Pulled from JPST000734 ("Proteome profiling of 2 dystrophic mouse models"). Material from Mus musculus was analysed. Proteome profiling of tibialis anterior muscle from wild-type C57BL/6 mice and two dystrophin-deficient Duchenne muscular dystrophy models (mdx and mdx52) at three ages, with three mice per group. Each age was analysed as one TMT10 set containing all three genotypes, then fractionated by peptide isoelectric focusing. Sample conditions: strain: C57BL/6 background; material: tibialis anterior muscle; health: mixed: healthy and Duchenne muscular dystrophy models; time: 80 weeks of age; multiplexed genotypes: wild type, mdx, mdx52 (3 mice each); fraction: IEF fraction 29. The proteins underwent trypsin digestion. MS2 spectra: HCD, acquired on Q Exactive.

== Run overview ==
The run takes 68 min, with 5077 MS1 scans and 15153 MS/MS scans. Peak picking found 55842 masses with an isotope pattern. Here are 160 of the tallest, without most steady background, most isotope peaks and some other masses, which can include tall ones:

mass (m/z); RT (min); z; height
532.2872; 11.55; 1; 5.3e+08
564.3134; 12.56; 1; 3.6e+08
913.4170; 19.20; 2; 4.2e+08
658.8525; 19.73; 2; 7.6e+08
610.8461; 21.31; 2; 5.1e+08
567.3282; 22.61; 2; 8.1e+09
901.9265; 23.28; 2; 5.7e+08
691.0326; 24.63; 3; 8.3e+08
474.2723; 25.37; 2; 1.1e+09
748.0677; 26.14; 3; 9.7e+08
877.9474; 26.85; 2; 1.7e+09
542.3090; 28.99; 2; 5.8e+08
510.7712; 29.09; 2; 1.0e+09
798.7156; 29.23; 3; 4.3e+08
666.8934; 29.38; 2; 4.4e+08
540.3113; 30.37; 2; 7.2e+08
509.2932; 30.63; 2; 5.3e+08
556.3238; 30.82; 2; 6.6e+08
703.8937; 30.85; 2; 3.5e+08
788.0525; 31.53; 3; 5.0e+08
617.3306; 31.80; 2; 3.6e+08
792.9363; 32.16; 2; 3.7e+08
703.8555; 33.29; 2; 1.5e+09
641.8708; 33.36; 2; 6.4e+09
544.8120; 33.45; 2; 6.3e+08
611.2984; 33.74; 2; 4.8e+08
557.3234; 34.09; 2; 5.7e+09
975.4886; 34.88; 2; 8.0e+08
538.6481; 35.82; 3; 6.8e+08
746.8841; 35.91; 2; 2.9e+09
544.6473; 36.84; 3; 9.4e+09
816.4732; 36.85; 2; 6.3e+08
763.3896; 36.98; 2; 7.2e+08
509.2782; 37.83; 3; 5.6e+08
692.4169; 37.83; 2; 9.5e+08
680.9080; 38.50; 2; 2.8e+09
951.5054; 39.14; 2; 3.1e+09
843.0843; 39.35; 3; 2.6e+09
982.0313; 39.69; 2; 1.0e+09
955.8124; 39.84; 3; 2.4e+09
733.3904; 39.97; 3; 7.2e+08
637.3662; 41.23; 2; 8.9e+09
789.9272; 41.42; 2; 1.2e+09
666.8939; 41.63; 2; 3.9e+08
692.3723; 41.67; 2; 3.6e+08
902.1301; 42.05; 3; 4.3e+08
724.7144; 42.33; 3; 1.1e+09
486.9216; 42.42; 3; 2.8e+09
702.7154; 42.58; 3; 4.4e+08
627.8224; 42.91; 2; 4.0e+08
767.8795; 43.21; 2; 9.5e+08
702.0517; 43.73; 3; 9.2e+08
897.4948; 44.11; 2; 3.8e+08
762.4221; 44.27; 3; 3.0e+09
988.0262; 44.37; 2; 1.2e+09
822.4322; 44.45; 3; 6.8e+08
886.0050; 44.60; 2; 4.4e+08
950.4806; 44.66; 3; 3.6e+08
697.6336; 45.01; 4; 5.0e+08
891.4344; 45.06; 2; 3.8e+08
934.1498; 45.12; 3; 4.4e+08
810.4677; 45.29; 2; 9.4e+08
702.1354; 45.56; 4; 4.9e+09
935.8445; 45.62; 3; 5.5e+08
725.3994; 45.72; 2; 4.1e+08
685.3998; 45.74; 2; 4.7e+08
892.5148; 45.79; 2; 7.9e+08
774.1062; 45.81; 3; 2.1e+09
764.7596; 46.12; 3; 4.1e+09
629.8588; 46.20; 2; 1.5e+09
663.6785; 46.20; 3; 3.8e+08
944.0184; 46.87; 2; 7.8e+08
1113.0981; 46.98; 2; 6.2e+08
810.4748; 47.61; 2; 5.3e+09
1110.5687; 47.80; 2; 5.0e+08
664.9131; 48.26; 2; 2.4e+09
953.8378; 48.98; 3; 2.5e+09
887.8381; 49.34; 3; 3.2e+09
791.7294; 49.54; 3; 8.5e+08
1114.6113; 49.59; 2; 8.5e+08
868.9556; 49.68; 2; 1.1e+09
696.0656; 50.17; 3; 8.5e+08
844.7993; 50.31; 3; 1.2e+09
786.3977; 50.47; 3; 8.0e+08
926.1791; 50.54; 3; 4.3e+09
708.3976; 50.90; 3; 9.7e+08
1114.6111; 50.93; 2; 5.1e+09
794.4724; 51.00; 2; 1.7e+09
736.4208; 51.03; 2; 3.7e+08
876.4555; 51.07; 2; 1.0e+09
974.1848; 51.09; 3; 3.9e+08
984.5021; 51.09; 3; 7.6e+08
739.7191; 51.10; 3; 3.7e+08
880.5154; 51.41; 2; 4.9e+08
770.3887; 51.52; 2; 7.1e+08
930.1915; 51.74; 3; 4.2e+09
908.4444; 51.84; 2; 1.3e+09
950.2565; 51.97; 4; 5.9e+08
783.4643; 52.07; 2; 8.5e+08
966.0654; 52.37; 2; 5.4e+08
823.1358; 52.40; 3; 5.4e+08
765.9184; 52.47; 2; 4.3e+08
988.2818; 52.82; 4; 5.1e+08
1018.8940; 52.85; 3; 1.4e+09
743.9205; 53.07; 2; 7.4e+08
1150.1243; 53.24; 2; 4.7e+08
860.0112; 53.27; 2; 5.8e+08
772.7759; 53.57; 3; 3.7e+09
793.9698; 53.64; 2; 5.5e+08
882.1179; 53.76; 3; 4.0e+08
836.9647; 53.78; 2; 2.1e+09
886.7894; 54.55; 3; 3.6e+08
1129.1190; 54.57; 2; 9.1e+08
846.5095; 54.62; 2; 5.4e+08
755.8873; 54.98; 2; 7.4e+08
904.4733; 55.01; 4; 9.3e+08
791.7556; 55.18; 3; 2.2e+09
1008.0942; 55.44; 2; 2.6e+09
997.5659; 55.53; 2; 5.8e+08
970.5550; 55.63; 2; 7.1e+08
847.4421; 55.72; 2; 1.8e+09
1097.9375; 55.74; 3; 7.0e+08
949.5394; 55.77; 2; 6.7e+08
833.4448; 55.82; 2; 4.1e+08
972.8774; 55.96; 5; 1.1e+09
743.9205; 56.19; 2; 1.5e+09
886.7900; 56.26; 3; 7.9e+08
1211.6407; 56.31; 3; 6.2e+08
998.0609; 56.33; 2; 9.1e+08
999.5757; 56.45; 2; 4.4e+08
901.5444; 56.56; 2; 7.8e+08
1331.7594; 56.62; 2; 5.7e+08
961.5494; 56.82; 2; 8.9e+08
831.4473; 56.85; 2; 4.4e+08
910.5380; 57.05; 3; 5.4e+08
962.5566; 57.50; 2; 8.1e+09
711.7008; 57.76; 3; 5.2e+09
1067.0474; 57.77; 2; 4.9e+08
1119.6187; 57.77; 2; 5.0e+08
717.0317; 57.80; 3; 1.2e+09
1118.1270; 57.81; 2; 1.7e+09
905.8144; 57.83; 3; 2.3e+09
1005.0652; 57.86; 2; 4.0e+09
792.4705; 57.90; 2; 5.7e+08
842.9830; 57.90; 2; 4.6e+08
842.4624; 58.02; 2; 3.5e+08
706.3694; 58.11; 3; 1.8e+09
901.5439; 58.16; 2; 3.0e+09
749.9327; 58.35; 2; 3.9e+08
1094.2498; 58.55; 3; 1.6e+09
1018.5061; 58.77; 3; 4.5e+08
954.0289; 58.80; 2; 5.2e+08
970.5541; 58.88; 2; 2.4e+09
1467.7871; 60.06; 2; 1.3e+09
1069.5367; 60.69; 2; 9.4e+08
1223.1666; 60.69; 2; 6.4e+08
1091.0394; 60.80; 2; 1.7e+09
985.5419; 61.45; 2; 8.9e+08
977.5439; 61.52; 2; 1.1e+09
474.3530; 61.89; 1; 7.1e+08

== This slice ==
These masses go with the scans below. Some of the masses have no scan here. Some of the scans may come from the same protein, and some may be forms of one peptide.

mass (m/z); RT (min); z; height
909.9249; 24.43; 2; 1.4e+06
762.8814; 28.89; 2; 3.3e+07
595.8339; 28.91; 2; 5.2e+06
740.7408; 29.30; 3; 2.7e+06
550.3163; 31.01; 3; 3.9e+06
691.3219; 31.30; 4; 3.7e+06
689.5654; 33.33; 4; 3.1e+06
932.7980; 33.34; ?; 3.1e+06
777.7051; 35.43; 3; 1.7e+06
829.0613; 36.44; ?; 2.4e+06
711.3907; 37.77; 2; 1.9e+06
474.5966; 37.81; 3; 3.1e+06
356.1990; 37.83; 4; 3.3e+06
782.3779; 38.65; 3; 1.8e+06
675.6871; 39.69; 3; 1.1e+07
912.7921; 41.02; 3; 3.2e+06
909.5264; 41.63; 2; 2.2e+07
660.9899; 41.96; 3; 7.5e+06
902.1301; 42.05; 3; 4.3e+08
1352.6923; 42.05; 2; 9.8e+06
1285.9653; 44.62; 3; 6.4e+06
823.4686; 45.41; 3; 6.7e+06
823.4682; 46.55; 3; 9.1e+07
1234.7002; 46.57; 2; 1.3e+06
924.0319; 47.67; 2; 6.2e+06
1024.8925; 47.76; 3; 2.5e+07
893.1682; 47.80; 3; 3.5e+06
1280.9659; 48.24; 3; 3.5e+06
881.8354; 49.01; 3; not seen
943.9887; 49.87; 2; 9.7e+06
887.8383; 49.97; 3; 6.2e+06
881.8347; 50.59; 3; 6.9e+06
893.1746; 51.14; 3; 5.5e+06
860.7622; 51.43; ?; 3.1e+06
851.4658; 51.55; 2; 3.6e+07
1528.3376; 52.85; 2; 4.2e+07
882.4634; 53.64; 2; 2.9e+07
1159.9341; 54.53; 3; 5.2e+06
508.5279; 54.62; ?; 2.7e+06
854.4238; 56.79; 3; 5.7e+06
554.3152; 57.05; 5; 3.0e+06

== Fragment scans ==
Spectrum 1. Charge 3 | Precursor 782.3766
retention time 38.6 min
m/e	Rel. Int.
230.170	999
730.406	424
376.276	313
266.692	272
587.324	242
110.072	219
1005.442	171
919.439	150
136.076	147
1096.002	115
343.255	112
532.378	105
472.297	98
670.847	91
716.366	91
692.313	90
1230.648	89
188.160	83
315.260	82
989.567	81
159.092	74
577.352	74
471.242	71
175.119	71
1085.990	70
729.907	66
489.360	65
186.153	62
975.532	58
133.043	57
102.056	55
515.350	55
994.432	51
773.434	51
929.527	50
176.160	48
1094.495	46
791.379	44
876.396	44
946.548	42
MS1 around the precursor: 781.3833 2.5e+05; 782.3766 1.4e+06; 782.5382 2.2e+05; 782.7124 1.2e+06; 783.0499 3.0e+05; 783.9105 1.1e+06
Leading candidate: (+229.16)-LEDEC(+57.02)EYAC(+57.02)GVE(+14.02)DRK(+229.16) (0.70) or (+229.16)-LEDEC(+57.02)EYAC(+57.02)GVED(+14.02)RK(+229.16) (0.20)
Same sequence; the site is what is uncertain.
Explained peaks (first sequence): 102.06 E immonium, 133.04 C(cam) immonium, 136.08 Y immonium, 230.17 cleaved tag, 266.69 y2^2, 315.26 a1, 343.26 b1, 376.28 y1, 472.30 b2, 515.35 y2-NH3, 532.38 y2, 587.32 b3, 670.85 y9^2, 716.37 b4, 773.43 y4-NH3, 876.40 b5, 929.53 y6-NH3, 946.55 y6, 1005.44 b6

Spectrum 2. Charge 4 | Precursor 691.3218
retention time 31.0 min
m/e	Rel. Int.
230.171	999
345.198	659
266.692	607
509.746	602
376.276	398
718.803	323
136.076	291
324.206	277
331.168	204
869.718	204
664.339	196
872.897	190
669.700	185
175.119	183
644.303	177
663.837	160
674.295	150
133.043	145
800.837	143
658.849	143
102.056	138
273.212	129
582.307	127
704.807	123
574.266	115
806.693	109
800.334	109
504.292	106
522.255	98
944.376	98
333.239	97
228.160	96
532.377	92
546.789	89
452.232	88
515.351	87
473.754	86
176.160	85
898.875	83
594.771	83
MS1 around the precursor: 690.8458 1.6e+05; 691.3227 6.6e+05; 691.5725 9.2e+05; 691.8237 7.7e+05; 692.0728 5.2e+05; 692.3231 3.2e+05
Leading candidate: (+229.16)-DC(+57.02)RLEDEC(+57.02)EYAC(+57.02)GVEDRK(+229.16) (0.99)
Explained peaks: 102.06 E immonium, 133.04 C(cam) immonium, 136.08 Y immonium, 230.17 cleaved tag, 266.69 y2^2, 324.21 y3^2, 331.17 b3^2, 345.20 b1, 376.28 y1, 452.23 b5^2, 509.75 b6^2, 515.35 y2-NH3, 532.38 y2, 546.79 y7^2, 574.27 b7^2, 582.31 y8^2, 644.30 b3-NH3, 663.84 y9^2, 664.34 y9^2 13C, 718.80 b9^2, 800.33 b10^2, 800.84 b10^2 13C, 806.69 y17^3, 872.90 y12^2, 944.38 b13^2

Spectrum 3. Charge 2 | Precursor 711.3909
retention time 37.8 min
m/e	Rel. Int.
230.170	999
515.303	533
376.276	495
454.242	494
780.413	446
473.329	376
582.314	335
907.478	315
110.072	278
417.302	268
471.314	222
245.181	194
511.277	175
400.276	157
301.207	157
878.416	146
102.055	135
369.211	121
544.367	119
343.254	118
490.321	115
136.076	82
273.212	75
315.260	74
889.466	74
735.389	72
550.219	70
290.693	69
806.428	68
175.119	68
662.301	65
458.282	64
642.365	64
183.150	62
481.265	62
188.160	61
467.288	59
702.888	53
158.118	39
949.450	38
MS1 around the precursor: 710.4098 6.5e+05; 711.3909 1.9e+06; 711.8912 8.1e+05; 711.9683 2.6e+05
Leading candidate: (+229.16)-AVDPIDAPK(+229.16) plus a calcium ion in place of two protons (+37.947 Da), site not determined (0.90)
Explained peaks: 230.17 cleaved tag, 273.21 a1, 301.21 b1, 376.28 y1, 400.28 b2, 454.24 y6^2, 473.33 y2, 515.30 b3, 544.37 y3, 878.42 b6, 889.47 y6-H2O, 907.48 y6, 949.45 b7

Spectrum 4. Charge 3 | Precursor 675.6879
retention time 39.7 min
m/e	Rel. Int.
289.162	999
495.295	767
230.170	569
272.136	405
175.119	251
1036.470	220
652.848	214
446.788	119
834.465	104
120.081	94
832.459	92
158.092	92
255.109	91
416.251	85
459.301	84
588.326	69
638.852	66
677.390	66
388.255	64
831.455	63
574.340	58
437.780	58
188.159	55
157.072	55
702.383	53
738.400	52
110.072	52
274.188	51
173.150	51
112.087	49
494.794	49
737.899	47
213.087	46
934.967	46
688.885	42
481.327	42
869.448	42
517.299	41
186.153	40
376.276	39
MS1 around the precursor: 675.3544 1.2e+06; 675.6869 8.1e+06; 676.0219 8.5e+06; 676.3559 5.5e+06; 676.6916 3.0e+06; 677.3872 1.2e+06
Leading candidate: (+229.16)-WTK(+229.16)N(+0.98)GEEVAFDNR (0.99)
Explained peaks: 112.09 R-NH3 immonium, 120.08 F immonium, 158.09 y1-NH3, 175.12 y1, 230.17 cleaved tag, 272.14 y2-NH3, 289.16 y2, 388.26 a1, 416.25 b1, 437.78 b3^2, 495.30 b4^2, 517.30 b2, 574.34 int. TK(+229.16)N(+0.98), 588.33 b6^2, 652.85 b7^2, 702.38 b8^2, 737.90 b9^2, 738.40 b9^2 13C, 1036.47 y9

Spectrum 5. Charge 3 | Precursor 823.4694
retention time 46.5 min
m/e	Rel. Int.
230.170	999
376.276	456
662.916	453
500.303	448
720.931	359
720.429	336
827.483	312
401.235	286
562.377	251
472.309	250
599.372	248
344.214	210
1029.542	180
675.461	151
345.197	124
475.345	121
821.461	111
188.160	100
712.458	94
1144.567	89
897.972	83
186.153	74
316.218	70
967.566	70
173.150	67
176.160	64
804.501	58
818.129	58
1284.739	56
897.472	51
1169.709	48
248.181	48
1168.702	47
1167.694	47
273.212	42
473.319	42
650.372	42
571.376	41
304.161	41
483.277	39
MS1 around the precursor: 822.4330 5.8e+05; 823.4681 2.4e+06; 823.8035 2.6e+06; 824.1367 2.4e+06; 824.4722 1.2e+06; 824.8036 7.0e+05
Leading candidate: (+229.16)-NGVVLDSN(+0.98)DK(+229.16)YEISVK(+229.16) (0.99)
Explained peaks: 230.17 cleaved tag, 316.22 a1, 344.21 b1, 376.28 y1, 401.24 b2, 472.31 a3, 475.35 y2, 483.28 b3-NH3, 500.30 b3, 562.38 y3, 571.38 a4, 599.37 b4, 650.37 int. K(+229.16)YE, 662.92 y7^2, 675.46 y4, 712.46 b5, 720.43 y8^2, 720.93 y8^2 13C, 804.50 y5, 821.46 y10^2, 827.48 b6, 897.47 b12^2, 897.97 b12^2 13C, 967.57 y6, 1029.54 b8, 1144.57 b9

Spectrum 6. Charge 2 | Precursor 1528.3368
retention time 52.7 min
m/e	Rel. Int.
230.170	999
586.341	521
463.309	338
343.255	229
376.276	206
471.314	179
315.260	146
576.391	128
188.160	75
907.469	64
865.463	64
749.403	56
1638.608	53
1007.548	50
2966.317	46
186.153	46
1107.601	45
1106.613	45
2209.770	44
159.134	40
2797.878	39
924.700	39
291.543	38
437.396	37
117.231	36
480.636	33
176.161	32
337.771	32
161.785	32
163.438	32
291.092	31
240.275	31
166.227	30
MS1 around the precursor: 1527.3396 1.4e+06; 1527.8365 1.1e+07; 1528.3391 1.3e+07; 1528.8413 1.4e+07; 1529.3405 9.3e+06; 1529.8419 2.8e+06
Leading candidate: (+229.16)-LQDYTGVEK(+229.16)DEVILQC(+57.02)EISK(+229.16) at M+1 (0.98)
Explained peaks: 230.17 cleaved tag, 315.26 a1, 343.26 b1, 376.28 y1, 463.31 y2, 471.31 b2, 576.39 y3, 586.34 b3, 749.40 b4, 865.46 y5, 907.47 b6, 1106.61 y7

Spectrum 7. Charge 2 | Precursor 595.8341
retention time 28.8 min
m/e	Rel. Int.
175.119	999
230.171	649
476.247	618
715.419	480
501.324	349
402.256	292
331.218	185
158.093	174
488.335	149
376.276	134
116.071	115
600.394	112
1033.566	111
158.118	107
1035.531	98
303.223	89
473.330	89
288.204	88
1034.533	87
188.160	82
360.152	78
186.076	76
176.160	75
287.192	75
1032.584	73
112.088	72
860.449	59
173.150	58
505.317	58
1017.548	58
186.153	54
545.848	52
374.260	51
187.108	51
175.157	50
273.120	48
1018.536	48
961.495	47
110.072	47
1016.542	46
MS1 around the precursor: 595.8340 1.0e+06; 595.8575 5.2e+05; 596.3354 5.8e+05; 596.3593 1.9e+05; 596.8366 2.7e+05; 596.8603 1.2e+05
Leading candidate: (+229.16)-TAVVDVSDR (0.99)
Explained peaks: 112.09 R-NH3 immonium, 158.09 y1-NH3, 175.12 y1, 187.11 int. VS, 230.17 cleaved tag, 273.12 y2-NH3, 303.22 a1, 331.22 b1, 360.15 y3-NH3, 374.26 a2, 402.26 b2, 473.33 a3, 476.25 y4, 501.32 b3, 600.39 b4, 715.42 b5, 860.45 y8, 1016.54 b8, 1017.55 b8 13C

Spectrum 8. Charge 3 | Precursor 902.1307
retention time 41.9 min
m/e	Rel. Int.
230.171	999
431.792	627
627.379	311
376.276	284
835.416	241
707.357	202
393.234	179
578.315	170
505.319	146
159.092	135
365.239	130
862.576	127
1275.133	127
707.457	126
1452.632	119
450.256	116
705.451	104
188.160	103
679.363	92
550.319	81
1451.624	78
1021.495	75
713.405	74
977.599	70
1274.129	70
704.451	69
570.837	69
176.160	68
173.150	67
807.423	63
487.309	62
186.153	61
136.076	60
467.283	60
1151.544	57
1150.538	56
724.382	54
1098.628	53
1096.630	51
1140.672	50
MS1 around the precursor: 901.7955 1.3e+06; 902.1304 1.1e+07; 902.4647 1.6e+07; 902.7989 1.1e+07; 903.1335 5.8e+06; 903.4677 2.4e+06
Leading candidate: (+229.16)-YGQEQWEEGDLYDK(+229.16)EK(+229.16) (0.99)
Explained peaks: 136.08 Y immonium, 159.09 W immonium, 230.17 cleaved tag, 365.24 a1, 376.28 y1, 393.23 b1, 431.79 y3^2, 450.26 b2, 487.31 y2-H2O, 505.32 y2, 550.32 a3, 570.84 y5^2, 578.32 b3, 627.38 y6^2, 679.36 a4, 707.36 b4, 713.41 y8^2, 807.42 a5, 835.42 b5, 862.58 y3, 977.60 y4, 1021.50 b6, 1140.67 y5, 1150.54 b7, 1151.54 b7 13C, 1451.62 b10, 1452.63 b10 13C

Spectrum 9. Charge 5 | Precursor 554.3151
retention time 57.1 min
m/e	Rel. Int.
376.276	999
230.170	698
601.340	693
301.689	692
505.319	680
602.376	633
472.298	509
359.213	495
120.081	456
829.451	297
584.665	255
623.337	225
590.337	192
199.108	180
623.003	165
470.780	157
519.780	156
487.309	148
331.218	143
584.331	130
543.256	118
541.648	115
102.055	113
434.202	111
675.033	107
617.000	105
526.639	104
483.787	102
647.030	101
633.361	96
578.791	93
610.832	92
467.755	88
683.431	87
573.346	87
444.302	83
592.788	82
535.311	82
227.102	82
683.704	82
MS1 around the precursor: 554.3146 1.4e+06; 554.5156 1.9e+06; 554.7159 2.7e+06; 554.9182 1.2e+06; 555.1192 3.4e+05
Leading candidate: (+229.16)-EIELDFAVPLK(+229.16)DVTVPEK(+229.16) + a calcium ion in place of two protons (+37.947 Da) (site open) (0.40)
Explained peaks: 102.06 E immonium, 120.08 F immonium, 199.11 int. PE-CO, 227.10 int. PE, 230.17 cleaved tag, 301.69 y3^2, 331.22 a1, 359.21 b1, 376.28 y1, 444.30 a2, 472.30 b2, 487.31 y2-H2O, 505.32 y2, 573.35 a3, 601.34 b3, 602.38 y3, 683.43 y4-H2O, 829.45 b5

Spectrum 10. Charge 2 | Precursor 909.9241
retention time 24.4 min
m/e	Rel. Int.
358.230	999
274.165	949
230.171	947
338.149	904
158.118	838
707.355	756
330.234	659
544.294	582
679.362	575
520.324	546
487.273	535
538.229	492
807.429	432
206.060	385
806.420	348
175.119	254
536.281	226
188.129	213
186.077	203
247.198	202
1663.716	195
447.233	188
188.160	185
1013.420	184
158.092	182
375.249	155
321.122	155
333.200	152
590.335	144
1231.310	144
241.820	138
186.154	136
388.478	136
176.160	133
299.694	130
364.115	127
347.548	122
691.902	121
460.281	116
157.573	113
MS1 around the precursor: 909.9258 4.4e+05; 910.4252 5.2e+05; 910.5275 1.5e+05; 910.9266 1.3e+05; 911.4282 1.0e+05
Leading candidate: (+229.16)-QEGYVASSTEAEM(+31.99)R (0.90)
Explained peaks: 158.09 y1-NH3, 175.12 y1, 230.17 cleaved tag, 321.12 y2-NH3, 330.23 a1, 338.15 y2, 358.23 b1, 364.12 int. AEM(+31.99), 487.27 b2, 538.23 y4, 544.29 b3, 679.36 a4, 707.36 b4, 806.42 b5, 1013.42 y9

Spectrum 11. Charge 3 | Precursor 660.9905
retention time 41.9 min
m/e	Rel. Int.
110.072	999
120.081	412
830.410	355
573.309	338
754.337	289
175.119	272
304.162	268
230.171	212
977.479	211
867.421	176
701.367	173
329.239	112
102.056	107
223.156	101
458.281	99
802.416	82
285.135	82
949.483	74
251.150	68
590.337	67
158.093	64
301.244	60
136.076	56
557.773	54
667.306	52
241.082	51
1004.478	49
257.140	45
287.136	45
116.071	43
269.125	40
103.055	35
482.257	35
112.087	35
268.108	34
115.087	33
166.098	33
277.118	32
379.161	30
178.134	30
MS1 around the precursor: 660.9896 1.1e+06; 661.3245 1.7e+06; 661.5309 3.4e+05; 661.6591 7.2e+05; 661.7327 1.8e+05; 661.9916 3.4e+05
Leading candidate: (+229.16)-VEDQEFHISSFEER (0.99)
Explained peaks: 102.06 E immonium, 110.07 H immonium, 112.09 R-NH3 immonium, 120.08 F immonium, 158.09 y1-NH3, 175.12 y1, 223.16 int. HI-CO, 230.17 cleaved tag, 251.15 int. HI, 257.14 int. FH-CO, 277.12 int. EF, 285.14 int. FH, 287.14 y2-NH3, 301.24 a1, 304.16 y2, 329.24 b1, 458.28 b2, 557.77 b7^2, 573.31 b3, 667.31 y5, 701.37 b4, 754.34 y6, 802.42 a5, 830.41 b5, 867.42 y7, 949.48 a6, 977.48 b6, 1004.48 y8

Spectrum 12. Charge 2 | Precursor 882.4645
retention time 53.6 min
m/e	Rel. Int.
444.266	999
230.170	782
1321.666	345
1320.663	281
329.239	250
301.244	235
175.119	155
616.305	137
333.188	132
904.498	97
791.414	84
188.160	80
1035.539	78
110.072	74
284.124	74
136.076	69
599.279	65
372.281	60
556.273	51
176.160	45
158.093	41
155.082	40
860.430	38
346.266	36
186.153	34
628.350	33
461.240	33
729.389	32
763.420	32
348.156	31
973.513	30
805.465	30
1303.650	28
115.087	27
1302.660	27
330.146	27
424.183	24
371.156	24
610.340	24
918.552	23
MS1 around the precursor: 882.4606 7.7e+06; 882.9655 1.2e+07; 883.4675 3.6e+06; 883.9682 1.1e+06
Leading candidate: (+229.16)-VDPSYLMLPGESAR (0.99)
Explained peaks: 136.08 Y immonium, 155.08 int. PG, 158.09 y1-NH3, 175.12 y1, 230.17 cleaved tag, 284.12 int. PGE, 301.24 a1, 329.24 b1, 330.15 int. PSY-H2O, 333.19 y3, 348.16 int. PSY, 371.16 int. PGES, 444.27 b2, 461.24 int. PSYL, 599.28 y6-NH3, 610.34 b4-H2O, 616.31 y6, 628.35 b4, 729.39 y7, 763.42 a5, 791.41 b5, 860.43 y8, 904.50 b6, 973.51 y9, 1035.54 b7, 1302.66 y12-H2O, 1320.66 y12, 1321.67 y12 13C

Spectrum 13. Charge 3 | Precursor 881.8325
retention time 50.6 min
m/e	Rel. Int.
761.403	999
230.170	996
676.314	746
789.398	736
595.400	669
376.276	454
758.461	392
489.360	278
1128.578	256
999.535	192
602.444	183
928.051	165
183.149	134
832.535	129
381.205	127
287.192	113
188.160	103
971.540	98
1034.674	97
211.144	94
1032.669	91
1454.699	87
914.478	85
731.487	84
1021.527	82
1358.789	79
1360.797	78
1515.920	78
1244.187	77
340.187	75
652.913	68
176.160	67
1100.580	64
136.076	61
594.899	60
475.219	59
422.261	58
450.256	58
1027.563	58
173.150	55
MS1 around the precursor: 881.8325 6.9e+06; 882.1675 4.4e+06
Leading candidate: (+229.16)-GYD(-18.01)EIPLEPNDK(+229.16)TEILK(+229.16) (0.75) or (+229.16)-GYDE(-18.01)IPLEPNDK(+229.16)TEILK(+229.16) (0.10)
Same sequence; the site is what is uncertain.
Explained peaks (first sequence): 136.08 Y immonium, 183.15 int. IP-CO, 211.14 int. IP, 230.17 cleaved tag, 287.19 b1, 340.19 int. EIP, 376.28 y1, 422.26 a2, 450.26 b2, 489.36 y2, 595.40 y6^2, 602.44 y3, 652.91 y7^2, 676.31 b4, 731.49 y4, 758.46 y9^2, 761.40 a5, 789.40 b5, 832.54 y5, 914.48 int. PNDK(+229.16)TE, 928.05 y12^2, 971.54 a7, 999.54 b7, 1021.53 b14^2, 1100.58 a8, 1128.58 b8, 1454.70 b11, 1515.92 y9

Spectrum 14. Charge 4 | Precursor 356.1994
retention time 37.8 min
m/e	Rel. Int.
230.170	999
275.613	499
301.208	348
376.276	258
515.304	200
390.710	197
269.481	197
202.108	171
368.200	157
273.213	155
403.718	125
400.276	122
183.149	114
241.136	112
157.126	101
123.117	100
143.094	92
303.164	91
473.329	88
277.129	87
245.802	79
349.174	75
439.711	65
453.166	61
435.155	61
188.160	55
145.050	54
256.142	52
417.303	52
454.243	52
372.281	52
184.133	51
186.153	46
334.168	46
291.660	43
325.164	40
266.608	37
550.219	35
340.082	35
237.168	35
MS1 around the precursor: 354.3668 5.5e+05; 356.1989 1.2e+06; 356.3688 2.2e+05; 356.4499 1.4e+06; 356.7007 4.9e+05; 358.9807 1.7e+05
The same neutral mass as scan 3, in a different charge state and at about the same time. Recurring here: scan 3's b1, b2, b3, y1, y2 and y6^2.
Leading candidate: (+229.16)-AVDPIDAPK(+229.16) and a calcium ion in place of two protons (+37.947 Da), position not fixed by the fragments (0.90)
Explained peaks: 230.17 cleaved tag, 237.17 y2^2, 273.21 a1, 301.21 b1, 349.17 y4^2, 372.28 a2, 376.28 y1, 400.28 b2, 435.16 int. PID(+37.95)A, 454.24 y6^2, 473.33 y2, 515.30 b3

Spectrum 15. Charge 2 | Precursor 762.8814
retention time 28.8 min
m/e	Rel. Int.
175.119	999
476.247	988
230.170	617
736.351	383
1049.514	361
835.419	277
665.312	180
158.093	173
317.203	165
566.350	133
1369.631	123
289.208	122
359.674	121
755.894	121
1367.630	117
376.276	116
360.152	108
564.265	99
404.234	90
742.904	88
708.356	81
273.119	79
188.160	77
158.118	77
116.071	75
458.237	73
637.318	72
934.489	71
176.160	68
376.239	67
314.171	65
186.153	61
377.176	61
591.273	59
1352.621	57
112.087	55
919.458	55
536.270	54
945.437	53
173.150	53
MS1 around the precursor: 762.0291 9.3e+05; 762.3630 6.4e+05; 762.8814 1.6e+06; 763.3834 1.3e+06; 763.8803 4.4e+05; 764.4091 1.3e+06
Compared with scan 7, this peptide measures about 334.09 Da heavier. The two peak together, so the shorter may have broken off the longer in the ion source. The peaks in common include that scan's y1 and y4. Shifted by that mass: scan 7's b1 to 665.31 (b4 here), b2 to 736.35 (b5 here), b3 to 835.42 (b6 here), b4 to 934.49 (b7 here), b5 to 1049.51 (b8 here).
Leading candidate: (+229.16)-SSC(+57.02)TAVVDVSDR (0.99)
Explained peaks: 112.09 R-NH3 immonium, 158.09 y1-NH3, 175.12 y1, 230.17 cleaved tag, 273.12 y2-NH3, 289.21 a1, 314.17 int. VVD, 317.20 b1, 360.15 y3-NH3, 376.24 a2, 377.18 y3, 404.23 b2, 458.24 y4-H2O, 476.25 y4, 536.27 a3, 564.27 b3, 591.27 y5, 637.32 a4, 665.31 b4, 708.36 a5, 736.35 b5, 835.42 b6, 934.49 b7, 1049.51 b8

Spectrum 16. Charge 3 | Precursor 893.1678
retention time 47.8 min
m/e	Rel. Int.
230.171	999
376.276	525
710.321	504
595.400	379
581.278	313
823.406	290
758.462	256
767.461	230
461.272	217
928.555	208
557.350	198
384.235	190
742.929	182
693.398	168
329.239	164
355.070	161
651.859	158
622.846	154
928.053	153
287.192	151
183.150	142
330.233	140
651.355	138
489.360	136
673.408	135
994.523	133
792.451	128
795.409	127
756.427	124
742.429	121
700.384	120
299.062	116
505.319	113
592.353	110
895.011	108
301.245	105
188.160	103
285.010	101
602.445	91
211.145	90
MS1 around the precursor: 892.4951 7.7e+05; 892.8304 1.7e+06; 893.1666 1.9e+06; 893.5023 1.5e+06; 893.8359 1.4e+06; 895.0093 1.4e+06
Leading candidate: no peptide assigned

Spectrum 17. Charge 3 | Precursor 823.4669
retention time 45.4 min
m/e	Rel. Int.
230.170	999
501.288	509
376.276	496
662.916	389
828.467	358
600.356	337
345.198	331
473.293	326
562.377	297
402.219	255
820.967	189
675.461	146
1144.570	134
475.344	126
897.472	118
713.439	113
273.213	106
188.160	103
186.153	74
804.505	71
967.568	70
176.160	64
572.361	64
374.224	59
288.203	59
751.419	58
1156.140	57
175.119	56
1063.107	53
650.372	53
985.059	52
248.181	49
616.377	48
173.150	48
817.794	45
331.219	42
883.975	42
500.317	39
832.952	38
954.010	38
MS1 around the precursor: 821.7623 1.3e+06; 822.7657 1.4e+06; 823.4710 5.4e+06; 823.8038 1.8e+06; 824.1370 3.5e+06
Same precursor as scan 5. A modification may sit on another residue here, which would move the fragments between the two sites. The peaks in common include that scan's b12^2, y1, y2, y3, y4, y5, y6 and y7^2.
Leading candidate: (+229.16)-N(+0.98)GVVLDSNDK(+229.16)YEISVK(+229.16) (0.99)
Explained peaks: 230.17 cleaved tag, 345.20 b1, 374.22 a2, 376.28 y1, 402.22 b2, 473.29 a3, 475.34 y2, 501.29 b3, 562.38 y3, 572.36 a4, 600.36 b4, 650.37 int. K(+229.16)YE, 662.92 y7^2, 675.46 y4, 713.44 b5, 751.42 b10^2, 804.51 y5, 817.79 prec-NH3^3, 820.97 y10^2, 828.47 b6, 832.95 b11^2, 897.47 b12^2, 954.01 b13^2, 967.57 y6, 1144.57 b9

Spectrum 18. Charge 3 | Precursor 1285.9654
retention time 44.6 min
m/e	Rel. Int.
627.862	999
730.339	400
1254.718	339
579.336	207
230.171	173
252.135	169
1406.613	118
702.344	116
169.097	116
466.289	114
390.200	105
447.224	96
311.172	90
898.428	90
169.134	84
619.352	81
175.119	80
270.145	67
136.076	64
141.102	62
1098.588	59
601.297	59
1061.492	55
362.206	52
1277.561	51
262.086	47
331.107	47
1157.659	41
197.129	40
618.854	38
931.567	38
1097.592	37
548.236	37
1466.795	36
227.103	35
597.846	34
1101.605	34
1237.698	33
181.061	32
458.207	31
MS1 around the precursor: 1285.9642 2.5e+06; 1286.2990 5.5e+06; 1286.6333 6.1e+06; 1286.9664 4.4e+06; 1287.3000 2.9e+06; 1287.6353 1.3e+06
Leading candidate: (+229.16)-C(+57.02)GPGEPAYTDEPVNM(+15.99)SAPATVPDPPENVK(+229.16)WR (0.90)
Explained peaks: 136.08 Y immonium, 141.10 int. PA-CO, 169.10 int. PA, 169.13 int. PV-CO, 175.12 y1, 197.13 int. PV, 227.10 int. EP, 230.17 cleaved tag, 252.14 int. PAT-H2O, 262.09 int. NM(+15.99), 270.15 int. PAT, 311.17 int. PVN, 362.21 a1, 390.20 b1, 447.22 b2, 458.21 int. PVNM(+15.99), 466.29 y5^2, 548.24 int. PAYTD, 579.34 y7^2, 601.30 b4, 618.85 y8-H2O^2, 619.35 y8-NH3^2, 627.86 y8^2, 702.34 a5, 730.34 b5, 898.43 b7, 931.57 y5, 1061.49 b8, 1157.66 y7, 1237.70 y8-NH3, 1254.72 y8, 1277.56 b10, 1406.61 b11, 1466.80 y10

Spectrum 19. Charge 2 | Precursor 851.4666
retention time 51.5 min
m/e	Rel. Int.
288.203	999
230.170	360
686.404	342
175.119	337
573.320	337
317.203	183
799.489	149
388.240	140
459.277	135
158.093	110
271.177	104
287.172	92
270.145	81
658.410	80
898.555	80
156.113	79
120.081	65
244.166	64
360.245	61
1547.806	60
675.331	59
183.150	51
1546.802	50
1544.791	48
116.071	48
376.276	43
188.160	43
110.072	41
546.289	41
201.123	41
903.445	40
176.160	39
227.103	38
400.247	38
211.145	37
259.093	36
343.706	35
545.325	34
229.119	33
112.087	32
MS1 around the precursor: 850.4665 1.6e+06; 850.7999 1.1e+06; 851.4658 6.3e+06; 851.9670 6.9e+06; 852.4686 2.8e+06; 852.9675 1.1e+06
Leading candidate: (+229.16)-SAANLIVEEE(+14.02)DLR (0.65) or (+229.16)-SAANLIVEEED(+14.02)LR (0.20)
Same sequence; the site is what is uncertain.
Explained peaks (first sequence): 112.09 R-NH3 immonium, 158.09 y1-NH3, 175.12 y1, 201.12 int. VE-CO, 229.12 int. VE, 230.17 cleaved tag, 259.09 int. EE, 271.18 y2-NH3, 288.20 y2, 317.20 b1, 360.25 a2, 388.24 b2, 459.28 b3, 545.33 a4, 546.29 y4, 573.32 b4, 658.41 a5, 675.33 y5, 686.40 b5, 799.49 b6, 898.56 b7, 903.45 y7

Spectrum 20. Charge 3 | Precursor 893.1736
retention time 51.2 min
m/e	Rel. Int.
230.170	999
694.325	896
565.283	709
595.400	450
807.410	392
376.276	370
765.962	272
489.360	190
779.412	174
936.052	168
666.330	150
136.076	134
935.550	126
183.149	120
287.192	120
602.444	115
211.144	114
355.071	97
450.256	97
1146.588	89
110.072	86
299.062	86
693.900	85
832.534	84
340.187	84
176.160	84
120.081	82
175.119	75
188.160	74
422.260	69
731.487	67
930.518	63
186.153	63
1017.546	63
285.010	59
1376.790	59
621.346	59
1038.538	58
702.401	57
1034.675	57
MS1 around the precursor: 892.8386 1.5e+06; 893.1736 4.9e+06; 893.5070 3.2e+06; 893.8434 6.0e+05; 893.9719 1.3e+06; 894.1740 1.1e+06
Leading candidate: (+229.16)-GYDEIPLEP(+15.99)NDK(+229.16)TEILK(+229.16) (0.70)
Explained peaks: 136.08 Y immonium, 183.15 int. IP-CO, 211.14 int. IP, 230.17 cleaved tag, 287.19 b1, 340.19 int. EIP, 376.28 y1, 422.26 a2, 450.26 b2, 489.36 y2, 565.28 b3, 595.40 y6^2, 602.44 y3, 666.33 a4, 694.33 b4, 731.49 y4, 779.41 a5, 807.41 b5, 832.53 y5, 936.05 y12^2, 1017.55 b7, 1038.54 b14^2, 1146.59 b8

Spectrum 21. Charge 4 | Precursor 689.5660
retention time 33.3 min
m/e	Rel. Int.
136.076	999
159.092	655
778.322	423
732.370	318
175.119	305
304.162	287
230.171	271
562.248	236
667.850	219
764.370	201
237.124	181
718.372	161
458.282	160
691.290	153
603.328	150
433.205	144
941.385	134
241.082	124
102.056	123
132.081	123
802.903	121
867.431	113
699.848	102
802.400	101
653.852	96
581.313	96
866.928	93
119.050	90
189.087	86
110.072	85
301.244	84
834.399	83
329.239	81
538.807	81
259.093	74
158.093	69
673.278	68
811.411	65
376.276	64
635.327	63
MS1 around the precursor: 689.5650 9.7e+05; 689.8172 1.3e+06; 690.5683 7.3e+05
Leading candidate: (+229.16)-VELM(+15.99)RHEEEEWTYSEEEER (0.99)
Explained peaks: 102.06 E immonium, 110.07 H immonium, 136.08 Y immonium, 158.09 y1-NH3, 159.09 W immonium, 175.12 y1, 230.17 cleaved tag, 241.08 int. EE-H2O, 259.09 int. EE, 301.24 a1, 304.16 y2, 329.24 b1, 433.21 y3, 458.28 b2, 562.25 y4, 635.33 b8^2, 673.28 y5-H2O, 691.29 y5, 699.85 b9^2, 764.37 b10^2, 778.32 y6, 941.39 y7

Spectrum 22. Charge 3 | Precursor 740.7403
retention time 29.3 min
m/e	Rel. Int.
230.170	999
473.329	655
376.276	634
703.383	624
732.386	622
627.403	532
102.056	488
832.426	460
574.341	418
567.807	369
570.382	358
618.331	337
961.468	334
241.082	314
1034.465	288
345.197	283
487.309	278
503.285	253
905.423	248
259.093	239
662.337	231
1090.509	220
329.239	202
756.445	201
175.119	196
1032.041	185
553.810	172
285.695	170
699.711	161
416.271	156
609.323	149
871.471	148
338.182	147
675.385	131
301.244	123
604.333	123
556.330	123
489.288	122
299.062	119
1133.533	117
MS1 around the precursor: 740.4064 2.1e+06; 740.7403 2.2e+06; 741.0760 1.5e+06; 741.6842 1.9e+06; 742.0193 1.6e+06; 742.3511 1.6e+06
Leading candidate: (+229.16)-DSK(+229.16)SEETLDEGPPK(+229.16) at M+1 (0.90)
Explained peaks: 102.06 E immonium, 230.17 cleaved tag, 285.70 y3^2, 345.20 b1, 376.28 y1, 473.33 y2, 503.29 b5^2, 556.33 int. K(+229.16)SE-H2O, 567.81 b6^2, 570.38 y3, 574.34 int. K(+229.16)SE, 609.32 b7-H2O^2, 618.33 b7^2, 627.40 y4, 703.38 int. K(+229.16)SEE, 732.39 b9^2, 756.45 y5, 871.47 y6

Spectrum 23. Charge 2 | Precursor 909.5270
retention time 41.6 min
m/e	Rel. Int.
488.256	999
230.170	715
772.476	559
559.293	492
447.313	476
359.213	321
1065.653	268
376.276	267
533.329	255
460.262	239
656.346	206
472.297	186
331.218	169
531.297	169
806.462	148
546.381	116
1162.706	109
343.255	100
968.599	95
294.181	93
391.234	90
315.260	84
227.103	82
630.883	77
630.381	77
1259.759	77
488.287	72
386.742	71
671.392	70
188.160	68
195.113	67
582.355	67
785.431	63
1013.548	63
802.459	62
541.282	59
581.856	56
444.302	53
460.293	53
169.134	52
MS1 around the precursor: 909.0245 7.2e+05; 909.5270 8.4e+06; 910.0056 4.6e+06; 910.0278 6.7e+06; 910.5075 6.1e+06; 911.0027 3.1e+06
Leading candidate: (+229.16)-EEAPPPPVPEVAK(+229.16) (0.99)
Explained peaks: 195.11 int. PP, 227.10 int. PE, 230.17 cleaved tag, 294.18 int. PPV, 331.22 a1, 359.21 b1, 376.28 y1, 391.23 int. PPPV, 447.31 y2, 460.26 a2, 488.26 b2, 488.29 int. PPPPV, 531.30 a3, 533.33 y8^2, 541.28 b3-H2O, 546.38 y3, 559.29 b3, 581.86 y9^2, 582.36 y9^2 13C, 630.38 y10^2, 630.88 y10^2 13C, 656.35 b4, 772.48 y5, 968.60 y7, 1065.65 y8, 1162.71 y9, 1259.76 y10

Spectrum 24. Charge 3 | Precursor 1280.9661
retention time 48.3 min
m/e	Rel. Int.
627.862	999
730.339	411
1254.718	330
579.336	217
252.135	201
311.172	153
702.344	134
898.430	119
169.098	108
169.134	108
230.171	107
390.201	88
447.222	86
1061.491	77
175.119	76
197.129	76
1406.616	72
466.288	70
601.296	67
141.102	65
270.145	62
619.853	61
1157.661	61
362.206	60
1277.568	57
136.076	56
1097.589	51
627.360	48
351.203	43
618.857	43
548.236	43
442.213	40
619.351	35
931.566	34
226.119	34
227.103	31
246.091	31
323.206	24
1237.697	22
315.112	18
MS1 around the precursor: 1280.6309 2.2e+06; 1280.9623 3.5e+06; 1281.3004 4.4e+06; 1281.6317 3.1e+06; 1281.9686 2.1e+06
Leading candidate: (+229.16)-C(+57.02)GPGEPAYTDEPVNMSAPATVPDPPENVK(+229.16)WR at M+1 (0.85)
Explained peaks: 136.08 Y immonium, 141.10 int. PA-CO, 169.10 int. PA, 169.13 int. PV-CO, 175.12 y1, 197.13 int. PV, 227.10 int. EP, 230.17 cleaved tag, 246.09 int. NM, 252.14 int. PAT-H2O, 270.15 int. PAT, 311.17 int. PVN, 362.21 a1, 390.20 b1, 442.21 int. PVNM, 447.22 b2, 466.29 y5^2, 548.24 int. PAYTD, 579.34 y7^2, 601.30 b4, 618.86 y8-H2O^2, 619.35 y8-NH3^2, 619.85 y8-NH3^2 13C, 627.86 y8^2, 702.34 a5, 730.34 b5, 898.43 b7, 931.57 y5, 1061.49 b8, 1157.66 y7, 1237.70 y8-NH3, 1254.72 y8, 1277.57 b10, 1406.62 b11

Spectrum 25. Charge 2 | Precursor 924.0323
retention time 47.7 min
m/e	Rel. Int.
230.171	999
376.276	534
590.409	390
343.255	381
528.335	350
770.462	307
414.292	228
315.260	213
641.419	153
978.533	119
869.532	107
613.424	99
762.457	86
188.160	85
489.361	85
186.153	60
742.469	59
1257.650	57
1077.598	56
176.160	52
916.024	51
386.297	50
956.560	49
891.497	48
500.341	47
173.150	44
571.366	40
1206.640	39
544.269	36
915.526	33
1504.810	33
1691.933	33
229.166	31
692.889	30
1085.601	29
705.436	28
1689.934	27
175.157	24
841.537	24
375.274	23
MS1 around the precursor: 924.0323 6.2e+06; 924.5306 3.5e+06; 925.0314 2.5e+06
Leading candidate: (+229.16)-LANLEVSEGDTIK(+229.16) (0.99)
Explained peaks: 230.17 cleaved tag, 315.26 a1, 343.26 b1, 376.28 y1, 386.30 a2, 414.29 b2, 489.36 y2, 500.34 a3, 528.34 b3, 590.41 y3, 613.42 a4, 641.42 b4, 705.44 y4, 742.47 a5, 762.46 y5, 770.46 b5, 841.54 a6, 869.53 b6, 891.50 y6, 915.53 prec-NH3^2, 916.02 prec-NH3^2 13C, 956.56 b7, 978.53 y7, 1077.60 y8, 1085.60 b8, 1206.64 y9, 1257.65 b10, 1504.81 y12

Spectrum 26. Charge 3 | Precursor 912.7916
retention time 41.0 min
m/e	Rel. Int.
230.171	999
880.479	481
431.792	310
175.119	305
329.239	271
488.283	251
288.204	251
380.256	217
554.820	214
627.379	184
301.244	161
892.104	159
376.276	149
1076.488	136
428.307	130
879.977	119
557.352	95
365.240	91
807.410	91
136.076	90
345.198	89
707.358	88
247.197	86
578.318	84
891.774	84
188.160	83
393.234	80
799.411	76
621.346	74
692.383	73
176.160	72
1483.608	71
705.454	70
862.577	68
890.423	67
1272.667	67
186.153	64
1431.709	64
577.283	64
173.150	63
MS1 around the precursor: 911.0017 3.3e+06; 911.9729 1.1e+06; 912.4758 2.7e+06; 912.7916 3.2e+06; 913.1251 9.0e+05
Leading candidate: (+229.16)-YGQEQW(+31.99)EEGDLYDK(+229.16)EK(+229.16) (0.35)
Explained peaks: 136.08 Y immonium, 230.17 cleaved tag, 365.24 a1, 376.28 y1, 393.23 b1, 431.79 y3^2, 578.32 b3, 627.38 y6^2, 707.36 b4, 862.58 y3, 1483.61 b10

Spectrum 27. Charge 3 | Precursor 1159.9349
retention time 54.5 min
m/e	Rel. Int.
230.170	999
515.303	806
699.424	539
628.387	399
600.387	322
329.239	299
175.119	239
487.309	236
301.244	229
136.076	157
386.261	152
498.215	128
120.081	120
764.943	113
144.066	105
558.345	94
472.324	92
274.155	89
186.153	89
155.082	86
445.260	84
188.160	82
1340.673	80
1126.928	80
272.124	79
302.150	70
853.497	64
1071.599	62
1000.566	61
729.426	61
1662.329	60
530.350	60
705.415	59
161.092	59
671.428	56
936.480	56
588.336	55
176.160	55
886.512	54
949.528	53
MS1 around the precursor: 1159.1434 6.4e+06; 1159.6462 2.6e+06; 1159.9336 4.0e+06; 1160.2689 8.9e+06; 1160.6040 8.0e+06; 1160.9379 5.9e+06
Leading candidate: (+229.16)-VGEIAPGFAYSEYEK(+229.16)EYEK(+100.02)EQALIR (0.75)
Explained peaks: 120.08 F immonium, 136.08 Y immonium, 155.08 int. PG, 175.12 y1, 230.17 cleaved tag, 301.24 a1, 302.15 int. PGF, 329.24 b1, 386.26 b2, 472.32 y4, 487.31 a3, 515.30 b3, 600.39 y5, 628.39 b4, 671.43 a5, 699.42 b5, 729.43 y6, 853.50 b7, 1000.57 b8, 1071.60 b9

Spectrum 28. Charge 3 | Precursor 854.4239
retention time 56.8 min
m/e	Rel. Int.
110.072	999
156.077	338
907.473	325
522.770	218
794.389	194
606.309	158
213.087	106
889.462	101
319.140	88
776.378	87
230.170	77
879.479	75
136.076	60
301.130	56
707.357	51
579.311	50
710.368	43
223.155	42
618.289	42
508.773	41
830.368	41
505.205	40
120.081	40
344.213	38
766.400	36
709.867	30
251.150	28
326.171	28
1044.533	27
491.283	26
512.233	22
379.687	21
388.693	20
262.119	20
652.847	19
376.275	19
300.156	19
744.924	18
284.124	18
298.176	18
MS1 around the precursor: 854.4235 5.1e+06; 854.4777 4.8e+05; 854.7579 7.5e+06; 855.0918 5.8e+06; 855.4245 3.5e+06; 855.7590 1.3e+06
Leading candidate: (+229.16)-NFDTSLHIFNLEAPDIGEYH (0.99)
Explained peaks: 110.07 H immonium, 120.08 F immonium, 136.08 Y immonium, 156.08 y1, 213.09 int. PD, 223.16 int. LH-CO, 230.17 cleaved tag, 251.15 int. LH, 262.12 int. FN, 284.12 int. APD, 300.16 int. IGE, 301.13 y2-H2O, 319.14 y2, 326.17 int. PDI, 344.21 b1, 491.28 b2, 505.21 y4, 512.23 int. PDIGE, 522.77 b7^2, 579.31 b8^2, 606.31 b3, 618.29 y5, 652.85 b9^2, 707.36 b4, 709.87 b10^2, 710.37 b10^2 13C, 776.38 b5-H2O, 794.39 b5, 830.37 y7, 879.48 a6, 889.46 b6-H2O, 907.47 b6, 1044.53 b7

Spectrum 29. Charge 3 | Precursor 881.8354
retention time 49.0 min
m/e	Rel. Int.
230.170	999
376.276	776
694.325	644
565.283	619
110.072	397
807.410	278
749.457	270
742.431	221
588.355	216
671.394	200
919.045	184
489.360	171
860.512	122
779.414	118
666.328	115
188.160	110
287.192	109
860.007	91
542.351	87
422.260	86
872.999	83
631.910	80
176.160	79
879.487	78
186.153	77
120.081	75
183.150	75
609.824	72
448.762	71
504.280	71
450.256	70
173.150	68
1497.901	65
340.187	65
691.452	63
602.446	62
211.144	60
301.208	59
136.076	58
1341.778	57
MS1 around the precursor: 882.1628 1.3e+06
Leading candidate: (+229.16)-GYDEIPLEPND(-18.01)K(+229.16)TEILK(+229.16) (0.65) or (+229.16)-GYDEIPLEPNDK(+229.16)T(-18.01)EILK(+229.16) (0.10) or (+229.16)-GYDEIPLEPNDK(+229.16)TE(-18.01)ILK(+229.16) (0.10)
Same sequence; the site is what is uncertain.
Explained peaks (first sequence): 136.08 Y immonium, 183.15 int. IP-CO, 211.14 int. IP, 230.17 cleaved tag, 287.19 b1, 340.19 int. EIP, 376.28 y1, 422.26 a2, 450.26 b2, 489.36 y2, 565.28 b3, 588.36 int. K(+229.16)TE, 602.45 y3, 666.33 a4, 694.33 b4, 749.46 y9^2, 779.41 a5, 807.41 b5, 919.05 y12^2, 1497.90 y9

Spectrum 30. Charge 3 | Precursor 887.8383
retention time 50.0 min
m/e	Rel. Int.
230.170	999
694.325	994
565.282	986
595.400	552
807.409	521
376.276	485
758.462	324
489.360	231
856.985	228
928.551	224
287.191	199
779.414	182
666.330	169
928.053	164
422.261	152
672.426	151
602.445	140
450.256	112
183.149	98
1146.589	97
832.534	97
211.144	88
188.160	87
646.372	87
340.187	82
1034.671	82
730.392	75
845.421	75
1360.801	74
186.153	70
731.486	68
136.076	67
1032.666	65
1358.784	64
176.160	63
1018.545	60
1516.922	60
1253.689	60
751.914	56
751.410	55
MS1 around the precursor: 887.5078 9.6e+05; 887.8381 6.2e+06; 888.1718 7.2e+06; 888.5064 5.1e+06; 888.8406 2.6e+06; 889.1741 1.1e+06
Leading candidate: (+229.16)-GYDEIPLEPNDK(+229.16)TEILK(+229.16) (0.99)
Explained peaks: 136.08 Y immonium, 183.15 int. IP-CO, 211.14 int. IP, 230.17 cleaved tag, 287.19 b1, 340.19 int. EIP, 376.28 y1, 422.26 a2, 450.26 b2, 489.36 y2, 565.28 b3, 595.40 y6^2, 602.45 y3, 666.33 a4, 694.33 b4, 731.49 y4, 758.46 y9^2, 779.41 a5, 807.41 b5, 832.53 y5, 928.05 y12^2, 928.55 y12^2 13C, 1146.59 b8

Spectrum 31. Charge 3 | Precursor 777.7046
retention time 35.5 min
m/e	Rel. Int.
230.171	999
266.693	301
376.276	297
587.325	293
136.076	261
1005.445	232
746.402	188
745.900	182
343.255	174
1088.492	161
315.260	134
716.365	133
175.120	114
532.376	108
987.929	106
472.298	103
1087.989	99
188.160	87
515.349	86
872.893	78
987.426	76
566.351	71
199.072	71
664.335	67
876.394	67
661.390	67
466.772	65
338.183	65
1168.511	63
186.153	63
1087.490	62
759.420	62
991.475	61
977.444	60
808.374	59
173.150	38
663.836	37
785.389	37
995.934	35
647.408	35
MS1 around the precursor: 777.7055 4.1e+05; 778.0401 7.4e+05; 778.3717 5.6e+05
Relative to scan 2, this peptide measures about 431.17 Da lighter. Recurring here: that scan's y1, y2, y2^2, y9^2 and y12^2.
Leading candidate: (+229.16)-LEDEC(+57.02)EYAC(+57.02)GVEDRK(+229.16) (0.99)
Explained peaks: 136.08 Y immonium, 230.17 cleaved tag, 266.69 y2^2, 315.26 a1, 343.26 b1, 376.28 y1, 466.77 y6^2, 472.30 b2, 515.35 y2-NH3, 532.38 y2, 587.33 b3, 647.41 y3, 663.84 y9^2, 716.37 b4, 759.42 y4-NH3, 808.37 y11^2, 872.89 y12^2, 876.39 b5, 977.44 a6, 987.43 b6-H2O, 1005.45 b6, 1168.51 b7

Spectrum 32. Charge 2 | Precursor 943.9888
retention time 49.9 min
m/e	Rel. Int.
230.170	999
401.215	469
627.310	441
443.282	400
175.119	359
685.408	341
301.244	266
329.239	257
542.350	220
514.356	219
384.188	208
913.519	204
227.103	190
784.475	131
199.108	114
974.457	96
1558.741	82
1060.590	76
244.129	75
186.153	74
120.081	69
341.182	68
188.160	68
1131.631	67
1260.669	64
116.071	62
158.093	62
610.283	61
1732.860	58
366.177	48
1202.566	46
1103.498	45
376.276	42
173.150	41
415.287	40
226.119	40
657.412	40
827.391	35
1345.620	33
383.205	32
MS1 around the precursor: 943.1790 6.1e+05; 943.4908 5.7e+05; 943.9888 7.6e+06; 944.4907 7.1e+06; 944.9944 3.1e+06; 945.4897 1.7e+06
Leading candidate: (+229.16)-VNVE(+14.02)VEFAEPEPER (0.90)
Explained peaks: 120.08 F immonium, 158.09 y1-NH3, 175.12 y1, 199.11 int. EP-CO, 227.10 int. EP, 230.17 cleaved tag, 301.24 a1, 329.24 b1, 383.21 y3-H2O, 384.19 y3-NH3, 401.22 y3, 415.29 a2, 443.28 b2, 514.36 a3, 542.35 b3, 610.28 y5-NH3, 627.31 y5, 657.41 a4, 685.41 b4, 784.48 b5, 827.39 y7, 913.52 b6, 974.46 y8, 1060.59 b7, 1103.50 y9, 1131.63 b8, 1202.57 y10, 1260.67 b9, 1345.62 y11, 1558.74 y13

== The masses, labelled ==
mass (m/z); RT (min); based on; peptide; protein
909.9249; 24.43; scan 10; (+229.16)-QEGYVASSTEAEM(+31.99)R; Ttn
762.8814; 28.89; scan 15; (+229.16)-SSC(+57.02)TAVVDVSDR; Ttn
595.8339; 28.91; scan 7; (+229.16)-TAVVDVSDR; Ttn
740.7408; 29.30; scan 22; (+229.16)-DSK(+229.16)SEETLDEGPPK(+229.16) at M+1; -
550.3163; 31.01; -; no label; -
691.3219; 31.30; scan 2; (+229.16)-DC(+57.02)RLEDEC(+57.02)EYAC(+57.02)GVEDRK(+229.16); Ttn
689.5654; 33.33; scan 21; (+229.16)-VELM(+15.99)RHEEEEWTYSEEEER; Ttn
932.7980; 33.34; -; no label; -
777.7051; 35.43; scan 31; (+229.16)-LEDEC(+57.02)EYAC(+57.02)GVEDRK(+229.16); Ttn
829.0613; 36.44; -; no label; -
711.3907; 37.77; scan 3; (+229.16)-AVDPIDAPK(+229.16), carrying a calcium ion in place of two protons (+37.947 Da) at an undetermined site; Ttn
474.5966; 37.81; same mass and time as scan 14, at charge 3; (+229.16)-AVDPIDAPK(+229.16) plus a calcium ion in place of two protons (+37.947 Da), site not determined; Ttn
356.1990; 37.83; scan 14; (+229.16)-AVDPIDAPK(+229.16) with a calcium ion in place of two protons (+37.947 Da) (unlocalised); Ttn
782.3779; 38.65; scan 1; (+229.16)-LEDEC(+57.02)EYAC(+57.02)GVE(+14.02)DRK(+229.16) (site uncertain); Ttn
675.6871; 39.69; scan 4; (+229.16)-WTK(+229.16)N(+0.98)GEEVAFDNR; Ttn
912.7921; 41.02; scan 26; (+229.16)-YGQEQW(+31.99)EEGDLYDK(+229.16)EK(+229.16) (only a guess); Ttn, if the peptide is right
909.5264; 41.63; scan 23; (+229.16)-EEAPPPPVPEVAK(+229.16); a variant or close relative of Ttn
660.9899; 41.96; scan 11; (+229.16)-VEDQEFHISSFEER; Ttn
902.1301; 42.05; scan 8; (+229.16)-YGQEQWEEGDLYDK(+229.16)EK(+229.16); Ttn
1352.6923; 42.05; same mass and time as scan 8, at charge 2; (+229.16)-YGQEQWEEGDLYDK(+229.16)EK(+229.16); Ttn
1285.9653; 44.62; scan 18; (+229.16)-C(+57.02)GPGEPAYTDEPVNM(+15.99)SAPATVPDPPENVK(+229.16)WR; Ttn
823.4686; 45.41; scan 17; (+229.16)-N(+0.98)GVVLDSNDK(+229.16)YEISVK(+229.16); Ttn
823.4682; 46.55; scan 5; (+229.16)-NGVVLDSN(+0.98)DK(+229.16)YEISVK(+229.16); Ttn
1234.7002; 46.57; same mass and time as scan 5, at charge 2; (+229.16)-NGVVLDSN(+0.98)DK(+229.16)YEISVK(+229.16); Ttn
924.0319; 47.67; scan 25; (+229.16)-LANLEVSEGDTIK(+229.16); Ttn
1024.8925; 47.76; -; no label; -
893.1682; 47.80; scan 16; no label; -
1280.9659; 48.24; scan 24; (+229.16)-C(+57.02)GPGEPAYTDEPVNMSAPATVPDPPENVK(+229.16)WR at M+1; Ttn
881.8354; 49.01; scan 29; (+229.16)-GYDEIPLEPND(-18.01)K(+229.16)TEILK(+229.16) (site uncertain); Ttn
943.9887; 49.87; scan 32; (+229.16)-VNVE(+14.02)VEFAEPEPER; Ttn
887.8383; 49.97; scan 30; (+229.16)-GYDEIPLEPNDK(+229.16)TEILK(+229.16); Ttn
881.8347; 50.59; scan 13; (+229.16)-GYD(-18.01)EIPLEPNDK(+229.16)TEILK(+229.16) (site uncertain); Ttn
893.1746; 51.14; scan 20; (+229.16)-GYDEIPLEP(+15.99)NDK(+229.16)TEILK(+229.16) (uncertain); Ttn, if the peptide is right
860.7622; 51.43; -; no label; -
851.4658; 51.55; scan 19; (+229.16)-SAANLIVEEE(+14.02)DLR (site uncertain); Ttn
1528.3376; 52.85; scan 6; (+229.16)-LQDYTGVEK(+229.16)DEVILQC(+57.02)EISK(+229.16) at M+1; Ttn
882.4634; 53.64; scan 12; (+229.16)-VDPSYLMLPGESAR; Ttn
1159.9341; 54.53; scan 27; (+229.16)-VGEIAPGFAYSEYEK(+229.16)EYEK(+100.02)EQALIR (uncertain); Ttn, if the peptide is right
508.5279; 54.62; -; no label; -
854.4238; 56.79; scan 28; (+229.16)-NFDTSLHIFNLEAPDIGEYH; Ttn
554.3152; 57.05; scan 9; (+229.16)-EIELDFAVPLK(+229.16)DVTVPEK(+229.16), carrying a calcium ion in place of two protons (+37.947 Da) at an undetermined site (only a guess); Ttn, if the peptide is right

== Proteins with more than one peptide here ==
- Scans 1, 2, 3, 4, 5, 6, 7, 8, 10, 11, 12, 13, 14, 15, 17, 18, 19, 21, 23, 24, 25, 28, 29, 30, 31 and 32: 20 peptides of Titin (Ttn, A2ASS6) or of its close relatives. Scans 9, 20, 26 and 27 may belong here too.